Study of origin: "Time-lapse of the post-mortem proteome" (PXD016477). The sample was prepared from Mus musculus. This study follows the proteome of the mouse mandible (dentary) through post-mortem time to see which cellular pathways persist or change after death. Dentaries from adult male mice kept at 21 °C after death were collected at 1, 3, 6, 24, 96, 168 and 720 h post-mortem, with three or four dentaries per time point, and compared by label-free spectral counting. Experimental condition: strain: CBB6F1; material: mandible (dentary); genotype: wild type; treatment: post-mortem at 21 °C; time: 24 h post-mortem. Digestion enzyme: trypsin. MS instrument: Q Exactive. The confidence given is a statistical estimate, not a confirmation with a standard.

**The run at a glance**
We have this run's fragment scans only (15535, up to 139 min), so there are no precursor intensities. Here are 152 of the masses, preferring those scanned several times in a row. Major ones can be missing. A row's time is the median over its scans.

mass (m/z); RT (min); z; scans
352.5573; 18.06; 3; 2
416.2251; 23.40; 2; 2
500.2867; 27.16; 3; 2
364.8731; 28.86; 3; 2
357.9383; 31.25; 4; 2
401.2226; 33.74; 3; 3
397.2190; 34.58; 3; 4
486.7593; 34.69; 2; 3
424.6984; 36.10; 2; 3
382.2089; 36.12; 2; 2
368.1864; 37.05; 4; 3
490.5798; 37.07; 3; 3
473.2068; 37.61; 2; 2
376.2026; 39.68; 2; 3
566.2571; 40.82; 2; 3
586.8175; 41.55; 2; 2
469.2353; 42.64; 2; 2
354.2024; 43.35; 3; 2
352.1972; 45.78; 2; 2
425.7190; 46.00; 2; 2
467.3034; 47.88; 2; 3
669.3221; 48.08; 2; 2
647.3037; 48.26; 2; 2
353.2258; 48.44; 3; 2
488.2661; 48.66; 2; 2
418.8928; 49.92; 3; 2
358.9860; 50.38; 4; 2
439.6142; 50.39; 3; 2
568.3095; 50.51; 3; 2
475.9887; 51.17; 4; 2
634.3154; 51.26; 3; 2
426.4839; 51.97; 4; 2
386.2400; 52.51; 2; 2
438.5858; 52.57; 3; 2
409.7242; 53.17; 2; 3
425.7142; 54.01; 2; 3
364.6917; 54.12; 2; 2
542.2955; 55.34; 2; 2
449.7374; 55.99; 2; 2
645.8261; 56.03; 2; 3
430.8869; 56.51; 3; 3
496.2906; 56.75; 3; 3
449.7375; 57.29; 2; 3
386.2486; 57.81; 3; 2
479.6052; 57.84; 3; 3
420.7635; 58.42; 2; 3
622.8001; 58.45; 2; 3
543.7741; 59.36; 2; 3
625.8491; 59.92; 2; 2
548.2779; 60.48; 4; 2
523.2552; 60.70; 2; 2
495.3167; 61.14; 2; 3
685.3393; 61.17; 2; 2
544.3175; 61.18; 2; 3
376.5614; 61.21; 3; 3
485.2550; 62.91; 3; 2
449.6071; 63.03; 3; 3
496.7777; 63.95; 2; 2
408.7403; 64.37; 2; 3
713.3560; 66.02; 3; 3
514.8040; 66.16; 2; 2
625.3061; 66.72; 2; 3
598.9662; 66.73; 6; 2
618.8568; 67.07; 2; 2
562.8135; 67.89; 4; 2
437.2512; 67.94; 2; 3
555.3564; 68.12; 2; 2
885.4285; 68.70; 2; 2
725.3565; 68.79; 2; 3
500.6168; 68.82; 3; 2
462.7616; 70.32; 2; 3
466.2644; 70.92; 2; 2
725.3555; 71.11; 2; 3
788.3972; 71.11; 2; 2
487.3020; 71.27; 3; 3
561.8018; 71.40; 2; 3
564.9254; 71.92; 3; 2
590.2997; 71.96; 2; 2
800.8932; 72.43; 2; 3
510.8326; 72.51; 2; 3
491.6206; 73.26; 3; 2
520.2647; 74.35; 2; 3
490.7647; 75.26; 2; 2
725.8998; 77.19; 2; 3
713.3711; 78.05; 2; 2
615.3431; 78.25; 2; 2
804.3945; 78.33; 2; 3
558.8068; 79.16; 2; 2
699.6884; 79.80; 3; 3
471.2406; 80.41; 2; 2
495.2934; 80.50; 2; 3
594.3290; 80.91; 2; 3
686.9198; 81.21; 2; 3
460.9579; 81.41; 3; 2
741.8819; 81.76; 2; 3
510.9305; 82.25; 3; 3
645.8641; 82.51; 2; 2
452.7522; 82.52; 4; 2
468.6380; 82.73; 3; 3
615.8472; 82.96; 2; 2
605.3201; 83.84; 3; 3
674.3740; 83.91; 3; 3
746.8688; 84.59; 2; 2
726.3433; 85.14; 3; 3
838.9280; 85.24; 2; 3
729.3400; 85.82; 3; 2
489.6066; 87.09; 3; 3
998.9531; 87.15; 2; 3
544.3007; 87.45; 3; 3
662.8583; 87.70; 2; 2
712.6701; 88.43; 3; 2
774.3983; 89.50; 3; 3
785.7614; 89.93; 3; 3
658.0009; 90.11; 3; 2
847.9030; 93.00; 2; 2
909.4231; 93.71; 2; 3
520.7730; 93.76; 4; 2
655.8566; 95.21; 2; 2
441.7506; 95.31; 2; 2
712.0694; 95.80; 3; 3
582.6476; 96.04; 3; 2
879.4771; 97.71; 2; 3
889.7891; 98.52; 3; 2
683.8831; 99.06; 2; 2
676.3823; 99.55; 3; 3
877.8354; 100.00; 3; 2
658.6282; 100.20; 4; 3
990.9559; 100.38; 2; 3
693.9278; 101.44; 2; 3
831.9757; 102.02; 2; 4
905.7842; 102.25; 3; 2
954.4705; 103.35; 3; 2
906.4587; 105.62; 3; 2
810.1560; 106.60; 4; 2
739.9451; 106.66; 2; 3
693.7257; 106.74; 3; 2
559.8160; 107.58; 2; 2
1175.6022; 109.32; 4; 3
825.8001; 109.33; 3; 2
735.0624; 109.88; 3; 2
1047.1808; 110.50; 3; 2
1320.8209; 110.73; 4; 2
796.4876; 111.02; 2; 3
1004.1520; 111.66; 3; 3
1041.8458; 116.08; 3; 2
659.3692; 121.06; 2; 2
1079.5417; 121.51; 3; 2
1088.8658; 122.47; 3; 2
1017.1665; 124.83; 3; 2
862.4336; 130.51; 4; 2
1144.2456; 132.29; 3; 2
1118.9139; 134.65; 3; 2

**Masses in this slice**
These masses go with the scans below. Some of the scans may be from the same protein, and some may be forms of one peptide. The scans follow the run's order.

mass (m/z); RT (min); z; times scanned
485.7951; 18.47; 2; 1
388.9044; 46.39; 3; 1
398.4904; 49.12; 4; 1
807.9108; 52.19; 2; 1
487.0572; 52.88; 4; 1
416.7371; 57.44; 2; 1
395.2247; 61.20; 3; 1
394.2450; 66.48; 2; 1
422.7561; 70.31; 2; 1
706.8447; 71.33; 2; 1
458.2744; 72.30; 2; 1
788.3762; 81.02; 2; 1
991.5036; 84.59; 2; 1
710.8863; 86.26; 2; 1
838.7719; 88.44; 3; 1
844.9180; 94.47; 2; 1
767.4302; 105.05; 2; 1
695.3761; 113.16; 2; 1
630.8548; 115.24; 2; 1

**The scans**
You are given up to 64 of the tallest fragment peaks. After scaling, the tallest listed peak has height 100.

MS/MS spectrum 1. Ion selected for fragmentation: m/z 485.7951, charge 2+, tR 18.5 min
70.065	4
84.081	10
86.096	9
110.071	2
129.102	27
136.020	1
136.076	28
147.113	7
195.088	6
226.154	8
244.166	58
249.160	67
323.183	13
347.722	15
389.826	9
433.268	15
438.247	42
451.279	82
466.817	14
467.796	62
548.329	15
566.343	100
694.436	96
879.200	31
Top candidate: YIKKGHPK
Certainty: 99%
Peak annotations: 70.065 (Imm-P), 84.081 (Imm-K-NH3), 86.096 (Imm-L/I), 110.071 (Imm-H), 129.102 (y1-H2O), 136.076 (Imm-Y), 147.113 (y1), 195.088 (internal GH), 226.154 (y2-H2O), 244.166 (y2), 249.160 (a2), 323.183 (internal KGH), 347.722 (y6++), 438.247 (y4), 451.279 (internal KKGH), 566.343 (y5), 694.436 (y6)

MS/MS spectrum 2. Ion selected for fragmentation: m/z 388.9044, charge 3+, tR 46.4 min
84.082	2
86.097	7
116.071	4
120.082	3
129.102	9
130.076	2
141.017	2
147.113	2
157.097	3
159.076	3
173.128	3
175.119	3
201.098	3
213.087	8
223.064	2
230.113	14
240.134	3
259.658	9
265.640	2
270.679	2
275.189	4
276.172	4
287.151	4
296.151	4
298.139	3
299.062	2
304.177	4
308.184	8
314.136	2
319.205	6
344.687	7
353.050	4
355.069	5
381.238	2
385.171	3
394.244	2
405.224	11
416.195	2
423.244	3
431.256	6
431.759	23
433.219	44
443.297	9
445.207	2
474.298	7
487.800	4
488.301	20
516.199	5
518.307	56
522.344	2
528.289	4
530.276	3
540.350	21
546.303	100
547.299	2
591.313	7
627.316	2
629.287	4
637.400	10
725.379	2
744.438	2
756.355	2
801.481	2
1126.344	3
Top candidate: EAIITPPPAKK
Certainty: 50%
Next best: something else (confidence 50%)
Peak annotations: 84.082 (Imm-K-NH3), 86.097 (Imm-L/I), 129.102 (y1-H2O), 147.113 (y1), 270.679 (y5++), 319.205 (y6++), 443.297 (y4), 474.298 (y9-NH3++), 540.350 (y5), 637.400 (y6)

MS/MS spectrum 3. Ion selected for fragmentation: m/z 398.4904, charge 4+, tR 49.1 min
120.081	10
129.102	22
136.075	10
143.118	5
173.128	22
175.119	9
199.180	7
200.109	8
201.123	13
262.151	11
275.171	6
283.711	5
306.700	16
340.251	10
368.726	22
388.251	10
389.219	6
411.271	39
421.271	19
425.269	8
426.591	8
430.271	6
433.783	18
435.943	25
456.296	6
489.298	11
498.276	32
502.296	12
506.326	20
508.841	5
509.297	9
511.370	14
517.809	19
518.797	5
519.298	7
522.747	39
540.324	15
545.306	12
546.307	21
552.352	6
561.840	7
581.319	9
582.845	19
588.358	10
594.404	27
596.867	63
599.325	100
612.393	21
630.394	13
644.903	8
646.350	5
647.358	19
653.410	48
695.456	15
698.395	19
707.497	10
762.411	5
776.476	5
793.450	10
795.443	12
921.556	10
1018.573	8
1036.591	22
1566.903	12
Top candidate: DGLIIRKPVTVHSR
Certainty: 99%
Peak annotations: 175.119 (y1), 200.109 (y3++), 262.151 (y2), 389.219 (y7-H2O++), 435.943 (y11+++), 498.276 (y4), 511.370 (internal IIRK), 540.324 (y9++), 581.319 (y5-H2O), 588.358 (b11-NH3++), 596.867 (b11++), 599.325 (y5), 644.903 (y11-NH3++), 653.410 (y11++), 698.395 (y6), 795.443 (y7)

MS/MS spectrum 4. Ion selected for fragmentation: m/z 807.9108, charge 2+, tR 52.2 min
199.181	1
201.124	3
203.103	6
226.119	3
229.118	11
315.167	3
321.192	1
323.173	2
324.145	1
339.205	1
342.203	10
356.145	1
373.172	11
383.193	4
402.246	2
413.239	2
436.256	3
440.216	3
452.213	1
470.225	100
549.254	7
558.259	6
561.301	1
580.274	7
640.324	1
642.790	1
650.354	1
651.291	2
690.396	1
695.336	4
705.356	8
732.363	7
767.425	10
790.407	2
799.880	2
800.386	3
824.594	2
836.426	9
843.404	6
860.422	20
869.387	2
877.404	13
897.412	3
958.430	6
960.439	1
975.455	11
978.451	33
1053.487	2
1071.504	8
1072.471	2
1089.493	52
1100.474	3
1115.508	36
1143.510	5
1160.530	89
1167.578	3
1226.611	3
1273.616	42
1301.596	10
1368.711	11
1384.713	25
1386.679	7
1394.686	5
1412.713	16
Top candidate: VEIIANDQGNRTTPS
Certainty: 99%
Peak annotations: 201.124 (a2), 203.103 (y2), 229.118 (b2), 342.203 (b3), 561.301 (y5), 732.363 (y7), 843.404 (y8-NH3), 860.422 (y8), 958.430 (y9-NH3), 975.455 (y9), 1072.471 (y10-NH3), 1089.493 (y10), 1143.510 (y11-NH3), 1160.530 (y11), 1273.616 (y12), 1384.713 (a13), 1412.713 (b13)

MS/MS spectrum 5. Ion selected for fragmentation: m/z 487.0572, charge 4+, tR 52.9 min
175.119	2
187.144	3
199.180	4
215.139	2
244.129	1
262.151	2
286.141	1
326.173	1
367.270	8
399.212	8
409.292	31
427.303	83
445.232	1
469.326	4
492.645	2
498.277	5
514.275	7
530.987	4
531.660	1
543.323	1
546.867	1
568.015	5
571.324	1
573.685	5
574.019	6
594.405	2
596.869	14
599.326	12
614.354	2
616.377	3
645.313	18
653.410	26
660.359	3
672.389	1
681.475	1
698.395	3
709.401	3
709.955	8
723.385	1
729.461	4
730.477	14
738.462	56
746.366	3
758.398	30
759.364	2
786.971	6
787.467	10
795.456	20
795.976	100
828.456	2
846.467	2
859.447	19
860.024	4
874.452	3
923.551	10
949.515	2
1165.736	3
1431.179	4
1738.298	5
Relative to scan 3, this peptide measures about 354.27 Da heavier. Recurring here: that scan's y1, y2, y4, y5, y6 and y11++.
Top candidate: LIKDGLIIRKPVTVHSR
Certainty: 99%
Peak annotations: 175.119 (y1), 199.180 (a2), 244.129 (internal KD), 262.151 (y2), 286.141 (internal DGL), 399.212 (y3), 492.645 (y13+++), 498.277 (y4), 530.987 (y14+++), 573.685 (y15+++), 574.019 (y15+++ iso1), 596.869 (y10++), 599.326 (y5), 653.410 (y11++), 698.395 (y6), 709.955 (y12++), 729.461 (y13-H2O++), 738.462 (y13++), 786.971 (y14-H2O++), 787.467 (y14-NH3++), 795.976 (y14++), 860.024 (y15++), 923.551 (y8)

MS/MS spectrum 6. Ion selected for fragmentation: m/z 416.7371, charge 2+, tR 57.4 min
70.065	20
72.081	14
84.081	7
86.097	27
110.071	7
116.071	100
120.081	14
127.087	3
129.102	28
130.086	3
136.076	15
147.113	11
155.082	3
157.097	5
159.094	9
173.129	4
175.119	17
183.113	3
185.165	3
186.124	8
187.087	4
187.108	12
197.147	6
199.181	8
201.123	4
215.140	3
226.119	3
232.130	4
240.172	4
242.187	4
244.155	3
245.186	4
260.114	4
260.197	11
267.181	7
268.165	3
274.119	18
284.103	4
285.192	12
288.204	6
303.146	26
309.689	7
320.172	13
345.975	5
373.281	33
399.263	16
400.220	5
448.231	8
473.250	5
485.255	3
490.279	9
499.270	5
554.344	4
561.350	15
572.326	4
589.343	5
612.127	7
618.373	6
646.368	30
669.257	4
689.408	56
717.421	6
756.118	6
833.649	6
Top candidate: YRIGVGAP
Certainty: 99%
Peak annotations: 70.065 (Imm-P), 72.081 (Imm-V), 86.097 (Imm-L/I), 116.071 (y1), 129.102 (internal GV-CO), 136.076 (Imm-Y), 157.097 (internal GV), 187.108 (y2), 226.119 (y3-H2O), 303.146 (b2-NH3), 320.172 (b2), 400.220 (y5), 473.250 (b4-NH3), 490.279 (b4), 561.350 (a5), 589.343 (b5), 618.373 (a6), 646.368 (b6)

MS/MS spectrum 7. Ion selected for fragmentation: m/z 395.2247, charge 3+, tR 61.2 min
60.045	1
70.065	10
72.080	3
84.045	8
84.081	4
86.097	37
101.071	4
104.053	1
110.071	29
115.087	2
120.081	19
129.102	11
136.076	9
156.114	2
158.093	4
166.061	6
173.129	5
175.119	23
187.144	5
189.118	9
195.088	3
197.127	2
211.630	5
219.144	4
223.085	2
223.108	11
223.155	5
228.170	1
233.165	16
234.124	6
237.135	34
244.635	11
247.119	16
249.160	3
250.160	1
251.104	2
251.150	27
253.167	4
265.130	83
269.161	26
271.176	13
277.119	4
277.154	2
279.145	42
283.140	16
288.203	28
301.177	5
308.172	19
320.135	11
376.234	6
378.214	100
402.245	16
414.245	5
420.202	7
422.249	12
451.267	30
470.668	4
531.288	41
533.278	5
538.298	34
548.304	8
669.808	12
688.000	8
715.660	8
Top candidate: IHGPQLSYLR
Certainty: 99%
Peak annotations: 60.045 (Imm-S), 70.065 (Imm-P), 84.045 (Imm-Q-NH3), 86.097 (Imm-L/I), 101.071 (Imm-Q), 110.071 (Imm-H), 136.076 (Imm-Y), 158.093 (y1-NH3), 175.119 (y1), 223.155 (a2), 251.150 (b2), 271.176 (y2-NH3), 283.140 (internal GPQ), 288.203 (y2), 308.172 (b3), 420.202 (internal HGPQ), 451.267 (y3), 533.278 (b5), 538.298 (y4)

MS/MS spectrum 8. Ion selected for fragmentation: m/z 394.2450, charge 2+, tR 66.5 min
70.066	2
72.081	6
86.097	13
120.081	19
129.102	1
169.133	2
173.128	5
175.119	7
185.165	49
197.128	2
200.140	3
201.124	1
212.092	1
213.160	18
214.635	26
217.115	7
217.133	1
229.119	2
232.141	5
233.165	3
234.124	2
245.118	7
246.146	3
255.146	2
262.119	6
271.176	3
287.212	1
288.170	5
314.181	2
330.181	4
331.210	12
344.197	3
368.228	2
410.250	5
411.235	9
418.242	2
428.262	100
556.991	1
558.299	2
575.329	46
Top candidate: VIFPVGR
Certainty: 99%
Peak annotations: 70.066 (Imm-P), 72.081 (Imm-V), 86.097 (Imm-L/I), 120.081 (Imm-F), 169.133 (internal PV-CO), 175.119 (y1), 185.165 (a2), 197.128 (internal PV), 213.160 (b2), 214.635 (y4++), 232.141 (y2), 288.170 (y5++), 314.181 (y3-NH3), 331.210 (y3), 344.197 (internal FPV), 410.250 (y4-H2O), 411.235 (y4-NH3), 428.262 (y4), 558.299 (y5-NH3), 575.329 (y5)

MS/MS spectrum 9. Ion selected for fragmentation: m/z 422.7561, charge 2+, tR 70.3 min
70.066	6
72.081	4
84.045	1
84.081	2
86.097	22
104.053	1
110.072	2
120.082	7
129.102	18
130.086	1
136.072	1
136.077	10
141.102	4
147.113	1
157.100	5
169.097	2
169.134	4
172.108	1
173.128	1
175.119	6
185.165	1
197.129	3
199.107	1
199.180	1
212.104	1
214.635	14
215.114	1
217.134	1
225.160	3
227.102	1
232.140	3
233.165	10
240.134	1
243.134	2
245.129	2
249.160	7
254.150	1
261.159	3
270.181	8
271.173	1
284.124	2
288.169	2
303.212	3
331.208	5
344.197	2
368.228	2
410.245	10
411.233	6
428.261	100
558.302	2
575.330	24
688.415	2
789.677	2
Compared with scan 8, the neutral mass is about 57.02 Da heavier. The peaks in common include that scan's y1, y2, y3, y4, y4++, y5 and y5++. Moved by the same mass: scan 8's b2 to 270.181 (b3 here).
Top candidate: GVIFPVGR
Certainty: 99%
Peak annotations: 70.066 (Imm-P), 72.081 (Imm-V), 86.097 (Imm-L/I), 120.082 (Imm-F), 129.102 (a2), 169.134 (internal PV-CO), 175.119 (y1), 197.129 (internal PV), 214.635 (y4++), 215.114 (y2-NH3), 217.134 (internal FP-CO), 232.140 (y2), 233.165 (internal IF-CO), 245.129 (internal FP), 254.150 (internal PVG), 261.159 (internal IF), 270.181 (b3), 288.169 (y5++), 331.208 (y3), 344.197 (internal FPV), 411.233 (y4-NH3), 428.261 (y4), 558.302 (y5-NH3), 575.330 (y5), 688.415 (y6)

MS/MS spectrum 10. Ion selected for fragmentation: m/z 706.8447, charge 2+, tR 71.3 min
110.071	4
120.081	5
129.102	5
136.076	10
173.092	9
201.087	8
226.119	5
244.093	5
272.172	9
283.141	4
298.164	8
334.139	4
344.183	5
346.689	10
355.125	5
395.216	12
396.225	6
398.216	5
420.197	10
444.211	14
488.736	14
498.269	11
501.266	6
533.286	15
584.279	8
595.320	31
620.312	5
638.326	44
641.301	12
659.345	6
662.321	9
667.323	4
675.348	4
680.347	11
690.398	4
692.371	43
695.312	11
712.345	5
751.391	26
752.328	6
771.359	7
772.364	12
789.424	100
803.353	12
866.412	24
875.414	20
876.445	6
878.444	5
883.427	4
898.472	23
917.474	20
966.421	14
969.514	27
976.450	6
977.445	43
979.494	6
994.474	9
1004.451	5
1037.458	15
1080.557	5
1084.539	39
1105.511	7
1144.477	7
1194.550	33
Top candidate: AEQDAFIHGPQLS
Certainty: 99%
Peak annotations: 110.071 (Imm-H), 120.081 (Imm-F), 173.092 (a2), 201.087 (b2), 283.141 (internal GPQ), 334.139 (internal DAF), 396.225 (internal GPQL), 398.216 (internal FIH), 420.197 (internal HGPQ), 501.266 (y5), 620.312 (y6-H2O), 638.326 (y6), 662.321 (y12-H2O++), 898.472 (y8), 969.514 (y9), 1084.539 (y10), 1194.550 (b11)

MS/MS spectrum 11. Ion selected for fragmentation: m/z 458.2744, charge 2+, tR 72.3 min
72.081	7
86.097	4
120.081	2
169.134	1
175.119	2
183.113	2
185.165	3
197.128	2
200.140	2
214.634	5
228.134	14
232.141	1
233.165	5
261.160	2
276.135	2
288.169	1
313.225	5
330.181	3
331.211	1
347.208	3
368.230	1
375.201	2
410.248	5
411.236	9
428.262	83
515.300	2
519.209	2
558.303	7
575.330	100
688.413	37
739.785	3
Relative to scan 9, the neutral mass is about 71.04 Da heavier. Shared peaks include scan 9's y1, y2, y3, y4, y4++, y5, y5++ and y6.
Top candidate: AGVIFPVGR
Certainty: 99%
Peak annotations: 72.081 (Imm-V), 86.097 (Imm-L/I), 120.081 (Imm-F), 169.134 (internal PV-CO), 175.119 (y1), 197.128 (internal PV), 200.140 (a3), 214.634 (y4++), 228.134 (b3), 232.141 (y2), 233.165 (internal IF-CO), 261.160 (internal IF), 288.169 (y5++), 331.211 (y3), 410.248 (y4-H2O), 411.236 (y4-NH3), 428.262 (y4), 558.303 (y5-NH3), 575.330 (y5), 688.413 (y6)

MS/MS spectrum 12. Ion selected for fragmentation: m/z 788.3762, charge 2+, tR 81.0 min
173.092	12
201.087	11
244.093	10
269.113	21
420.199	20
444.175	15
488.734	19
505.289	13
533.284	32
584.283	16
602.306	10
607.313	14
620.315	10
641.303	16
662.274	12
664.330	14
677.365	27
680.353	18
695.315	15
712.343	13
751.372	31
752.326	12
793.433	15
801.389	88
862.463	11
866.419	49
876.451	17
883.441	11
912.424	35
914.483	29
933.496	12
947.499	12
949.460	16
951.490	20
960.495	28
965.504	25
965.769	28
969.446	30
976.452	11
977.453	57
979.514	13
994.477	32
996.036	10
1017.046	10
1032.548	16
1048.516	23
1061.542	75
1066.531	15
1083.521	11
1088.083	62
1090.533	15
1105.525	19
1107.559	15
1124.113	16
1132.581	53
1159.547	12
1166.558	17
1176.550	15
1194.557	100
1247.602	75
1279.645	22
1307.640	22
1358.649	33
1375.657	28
Against scan 10, this peptide measures about 163.06 Da heavier. Shared peaks include scan 10's b2 and b11. Moved by the same mass: that scan's y5 to 664.330 (y6 here), y6 to 801.389 (y7 here), y8 to 1061.542 (y9 here), y9 to 1132.581 (y10 here), y10 to 1247.602 (y11 here).
Top candidate: AEQDAFIHGPQLSY
Certainty: 99%
Peak annotations: 173.092 (a2), 201.087 (b2), 244.093 (internal QD), 269.113 (y2), 420.199 (internal HGPQ), 444.175 (b4), 607.313 (y5), 662.274 (b6), 664.330 (y6), 801.389 (y7), 912.424 (b8), 914.483 (y8), 969.446 (b9), 1061.542 (y9), 1132.581 (y10), 1166.558 (a11), 1176.550 (b11-H2O), 1194.557 (b11), 1247.602 (y11), 1279.645 (a12), 1307.640 (b12), 1358.649 (y12-NH3), 1375.657 (y12)

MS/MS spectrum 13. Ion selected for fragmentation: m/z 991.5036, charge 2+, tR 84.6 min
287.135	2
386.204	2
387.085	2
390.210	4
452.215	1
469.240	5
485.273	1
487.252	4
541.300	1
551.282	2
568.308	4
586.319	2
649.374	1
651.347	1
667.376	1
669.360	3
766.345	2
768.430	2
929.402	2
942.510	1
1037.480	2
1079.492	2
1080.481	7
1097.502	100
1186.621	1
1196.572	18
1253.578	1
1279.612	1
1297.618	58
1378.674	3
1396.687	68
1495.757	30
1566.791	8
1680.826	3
Top candidate: TVTNAVVTVPAYFNDSQR
Certainty: 99%
Peak annotations: 287.135 (internal TNA), 386.204 (internal VTNA), 390.210 (y3), 469.240 (b5-H2O), 487.252 (b5), 568.308 (b6-H2O), 586.319 (b6), 667.376 (b7-H2O), 766.345 (y6), 768.430 (b8-H2O), 1079.492 (y9-H2O), 1080.481 (y9-NH3), 1097.502 (y9), 1196.572 (y10), 1279.612 (y11-H2O), 1297.618 (y11), 1378.674 (y12-H2O), 1396.687 (y12), 1495.757 (y13), 1566.791 (y14), 1680.826 (y15)

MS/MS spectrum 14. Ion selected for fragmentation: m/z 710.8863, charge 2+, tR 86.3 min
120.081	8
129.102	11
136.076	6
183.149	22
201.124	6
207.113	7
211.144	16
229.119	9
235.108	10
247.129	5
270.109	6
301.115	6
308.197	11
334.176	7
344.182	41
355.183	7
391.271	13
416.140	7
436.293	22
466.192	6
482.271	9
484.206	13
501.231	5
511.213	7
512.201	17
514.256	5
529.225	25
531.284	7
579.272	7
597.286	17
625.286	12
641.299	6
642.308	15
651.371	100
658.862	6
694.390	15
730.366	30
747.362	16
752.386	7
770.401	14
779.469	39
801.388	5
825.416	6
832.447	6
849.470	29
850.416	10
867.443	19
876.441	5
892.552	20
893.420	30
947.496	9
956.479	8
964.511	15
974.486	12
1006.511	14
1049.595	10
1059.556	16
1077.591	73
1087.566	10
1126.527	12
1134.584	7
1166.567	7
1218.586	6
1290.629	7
Top candidate: LDGNEIKPPIPID
Certainty: 99%
Peak annotations: 183.149 (internal PI-CO), 201.124 (a2), 211.144 (internal PI), 229.119 (b2), 247.129 (y2), 301.115 (internal GNE), 308.197 (internal PPI), 344.182 (y3), 416.140 (internal DGNE), 436.293 (internal IKPP), 501.231 (a5), 511.213 (b5-H2O), 512.201 (b5-NH3), 529.225 (b5), 625.286 (b6-NH3), 642.308 (b6), 651.371 (y6), 770.401 (b7), 779.469 (y7), 892.552 (y8), 964.511 (b9), 1049.595 (a10), 1077.591 (b10)

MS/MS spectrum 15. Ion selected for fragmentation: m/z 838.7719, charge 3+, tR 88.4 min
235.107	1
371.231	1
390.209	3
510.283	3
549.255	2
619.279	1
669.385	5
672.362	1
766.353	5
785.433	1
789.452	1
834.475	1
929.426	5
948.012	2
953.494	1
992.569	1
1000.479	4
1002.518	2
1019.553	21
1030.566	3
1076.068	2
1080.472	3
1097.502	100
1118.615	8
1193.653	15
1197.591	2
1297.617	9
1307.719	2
Against scan 13, the neutral mass is about 532.30 Da heavier. The peaks in common include scan 13's y3, y6, y9 and y11. Shifted by that mass: scan 13's b5 to 1019.553 (b10 here), b6 to 1118.615 (b11 here).
Top candidate: AYLGKTVTNAVVTVPAYFNDSQR
Certainty: 90%
Peak annotations: 235.107 (b2), 371.231 (internal AVVT), 390.209 (y3), 510.283 (b10++), 549.255 (y9++), 619.279 (y5), 766.353 (y6), 834.475 (b8), 1002.518 (b10-NH3), 1019.553 (b10), 1080.472 (y9-NH3), 1097.502 (y9), 1118.615 (b11), 1297.617 (y11)

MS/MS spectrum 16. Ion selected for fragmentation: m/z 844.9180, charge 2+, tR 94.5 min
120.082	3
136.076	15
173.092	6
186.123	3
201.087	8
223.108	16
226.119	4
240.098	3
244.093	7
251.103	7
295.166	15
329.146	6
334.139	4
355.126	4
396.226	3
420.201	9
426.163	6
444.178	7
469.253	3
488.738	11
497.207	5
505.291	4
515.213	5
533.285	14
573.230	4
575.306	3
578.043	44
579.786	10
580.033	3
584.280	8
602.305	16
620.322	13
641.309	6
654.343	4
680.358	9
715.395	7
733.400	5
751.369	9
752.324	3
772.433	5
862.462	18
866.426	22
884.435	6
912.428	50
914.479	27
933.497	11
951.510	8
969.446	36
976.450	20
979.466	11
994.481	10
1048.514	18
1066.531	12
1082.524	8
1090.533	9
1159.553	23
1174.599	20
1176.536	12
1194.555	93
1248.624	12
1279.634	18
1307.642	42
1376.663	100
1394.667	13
Compared with scan 12, this peptide measures about 113.08 Da heavier. The peaks in common include scan 12's b2, b4, b8, b9, b11 and b12. Shifted by that mass: that scan's y7 to 914.479 (y8 here).
Top candidate: AEQDAFIHGPQLSYL
Certainty: 99%
Peak annotations: 120.082 (Imm-F), 136.076 (Imm-Y), 173.092 (a2), 201.087 (b2), 223.108 (internal SY-CO), 226.119 (internal PQ), 244.093 (internal QD), 251.103 (internal SY), 295.166 (y2), 329.146 (b3), 334.139 (internal DAF), 396.226 (internal GPQL), 420.201 (internal HGPQ), 426.163 (b4-H2O), 444.178 (b4), 497.207 (b5-H2O), 515.213 (b5), 912.428 (b8), 914.479 (y8), 969.446 (b9), 1176.536 (b11-H2O), 1194.555 (b11), 1307.642 (b12), 1376.663 (b13-H2O), 1394.667 (b13)

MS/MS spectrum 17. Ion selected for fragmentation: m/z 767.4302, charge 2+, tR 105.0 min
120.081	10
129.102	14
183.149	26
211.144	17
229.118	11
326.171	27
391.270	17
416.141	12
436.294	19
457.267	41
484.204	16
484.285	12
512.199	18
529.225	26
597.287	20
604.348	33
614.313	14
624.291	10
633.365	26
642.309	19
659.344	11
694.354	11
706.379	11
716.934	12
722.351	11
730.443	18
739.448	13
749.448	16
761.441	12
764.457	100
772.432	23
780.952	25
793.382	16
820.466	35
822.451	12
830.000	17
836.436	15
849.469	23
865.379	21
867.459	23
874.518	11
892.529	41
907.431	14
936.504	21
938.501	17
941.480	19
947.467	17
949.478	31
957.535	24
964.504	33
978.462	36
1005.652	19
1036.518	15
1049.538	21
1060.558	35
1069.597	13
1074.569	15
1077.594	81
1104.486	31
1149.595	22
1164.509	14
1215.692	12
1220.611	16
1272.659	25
Against scan 14, the neutral mass is about 113.09 Da heavier. The peaks in common include scan 14's b2, b5, b6, b9 and b10. Moved by the same mass: scan 14's y3 to 457.267 (y4 here), y6 to 764.457 (y7 here).
Top candidate: LDGNEIKPPIPIDL
Certainty: 99%
Peak annotations: 229.118 (b2), 326.171 (internal PID), 416.141 (internal DGNE), 436.294 (internal IKPP), 457.267 (y4), 512.199 (b5-NH3), 529.225 (b5), 614.313 (a6), 633.365 (internal PPIPID), 642.309 (b6), 764.457 (y7), 867.459 (b8), 964.504 (b9), 1060.558 (b10-NH3), 1077.594 (b10)

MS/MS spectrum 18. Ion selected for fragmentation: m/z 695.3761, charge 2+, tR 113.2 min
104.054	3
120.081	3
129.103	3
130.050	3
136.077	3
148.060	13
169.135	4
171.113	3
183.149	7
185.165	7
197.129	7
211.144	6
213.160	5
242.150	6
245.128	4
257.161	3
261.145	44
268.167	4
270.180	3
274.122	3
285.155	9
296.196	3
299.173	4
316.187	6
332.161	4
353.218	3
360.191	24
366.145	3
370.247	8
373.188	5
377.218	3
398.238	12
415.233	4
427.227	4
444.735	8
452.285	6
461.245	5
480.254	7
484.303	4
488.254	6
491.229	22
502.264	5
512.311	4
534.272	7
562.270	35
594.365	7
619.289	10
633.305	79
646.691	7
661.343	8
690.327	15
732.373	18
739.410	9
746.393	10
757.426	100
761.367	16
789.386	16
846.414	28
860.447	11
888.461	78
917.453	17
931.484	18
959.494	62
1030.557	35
Top candidate: IGVGAPVYMAAVLE
Certainty: 99%
Peak annotations: 104.054 (Imm-M), 130.050 (y1-H2O), 136.077 (Imm-Y), 148.060 (y1), 169.135 (internal PV-CO), 171.113 (b2), 185.165 (internal VL-CO), 197.129 (internal PV), 213.160 (internal VL), 242.150 (internal AAV), 261.145 (y2), 268.167 (internal APV), 270.180 (b3), 274.122 (internal MAA), 285.155 (internal GVGA), 360.191 (internal PVY), 366.145 (internal YMA), 370.247 (a5), 373.188 (internal MAAV), 398.238 (b5), 491.229 (internal PVYM), 562.270 (internal PVYMA), 594.365 (b7), 633.305 (internal PVYMAA), 739.410 (b8-H2O), 757.426 (b8), 888.461 (b9), 959.494 (b10), 1030.557 (b11)

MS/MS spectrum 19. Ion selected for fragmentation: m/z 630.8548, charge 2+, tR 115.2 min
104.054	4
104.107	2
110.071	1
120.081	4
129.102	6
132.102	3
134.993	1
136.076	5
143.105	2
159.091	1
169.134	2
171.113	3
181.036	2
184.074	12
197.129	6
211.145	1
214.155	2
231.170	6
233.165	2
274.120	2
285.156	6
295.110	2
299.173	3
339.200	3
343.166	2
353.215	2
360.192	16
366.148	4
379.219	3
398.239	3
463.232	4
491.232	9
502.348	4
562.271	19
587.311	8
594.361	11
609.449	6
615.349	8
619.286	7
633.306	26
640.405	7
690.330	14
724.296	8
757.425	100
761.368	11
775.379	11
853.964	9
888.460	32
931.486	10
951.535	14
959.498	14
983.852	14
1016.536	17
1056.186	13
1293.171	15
Compared with scan 18, the neutral mass is about 129.04 Da lighter. Recurring here: that scan's b2, b5, b7, b8, b9 and b10. Shifted by that mass: scan 18's y2 to 132.102 (y1 here).
Top candidate: IGVGAPVYMAAVL
Certainty: 99%
Peak annotations: 104.054 (Imm-M), 132.102 (y1), 136.076 (Imm-Y), 171.113 (b2), 231.170 (y2), 274.120 (internal MAA), 285.156 (internal GVGA), 360.192 (internal PVY), 366.148 (internal YMA), 398.239 (b5), 491.232 (internal PVYM), 562.271 (internal PVYMA), 594.361 (b7), 633.306 (internal PVYMAA), 757.425 (b8), 888.460 (b9), 959.498 (b10)

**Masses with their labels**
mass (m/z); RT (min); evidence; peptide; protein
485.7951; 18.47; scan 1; YIKKGHPK; Macroh2a1
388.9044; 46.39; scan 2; EAIITPPPAKK (uncertain); Macroh2a1, if the peptide is right
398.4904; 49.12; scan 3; DGLIIRKPVTVHSR; Rpl19
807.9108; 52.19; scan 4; VEIIANDQGNRTTPS; Hspa8 (or a close relative)
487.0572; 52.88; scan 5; LIKDGLIIRKPVTVHSR; Rpl19
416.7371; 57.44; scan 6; YRIGVGAP; Macroh2a1
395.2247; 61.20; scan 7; IHGPQLSYLR; Kera
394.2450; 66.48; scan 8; VIFPVGR; Macroh2a1 (or a close relative)
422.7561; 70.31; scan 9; GVIFPVGR; Macroh2a1 (or a close relative)
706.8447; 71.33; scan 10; AEQDAFIHGPQLS; Kera
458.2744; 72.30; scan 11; AGVIFPVGR; Macroh2a1 (or a close relative)
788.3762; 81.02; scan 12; AEQDAFIHGPQLSY; Kera
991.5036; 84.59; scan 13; TVTNAVVTVPAYFNDSQR; Hspa8
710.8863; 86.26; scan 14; LDGNEIKPPIPID; Kera
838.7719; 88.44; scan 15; AYLGKTVTNAVVTVPAYFNDSQR; Hspa8
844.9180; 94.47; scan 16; AEQDAFIHGPQLSYL; Kera
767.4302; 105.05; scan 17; LDGNEIKPPIPIDL; Kera
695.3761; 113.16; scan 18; IGVGAPVYMAAVLE; Macroh2a1
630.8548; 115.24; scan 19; IGVGAPVYMAAVL; Macroh2a1

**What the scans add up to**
- Scans 1, 6, 8, 9, 11, 18 and 19: 7 peptides of Core histone macro-H2A.1 (Macroh2a1, Q9QZQ8). These scans cover residues 19-27 and 31-54 of its 369 residues. 3 of the peptides could also come from a close relative. Scan 2 may belong here too.
- Scans 3 and 5: 2 peptides of Large ribosomal subunit protein eL19 (Rpl19, P84099). These scans cover residues 44-60 of its 196 residues.
- Scans 4, 13 and 15: 3 peptides of Heat shock cognate 71 kDa protein (Hspa8, P63017). These scans cover residues 26-40 and 133-155 of its 646 residues. 1 of the peptides could also come from a close relative.
- Scans 7, 10, 12, 14, 16 and 17: 6 peptides of Keratocan (Kera, O35367). These scans cover residues 310-339 of its 351 residues.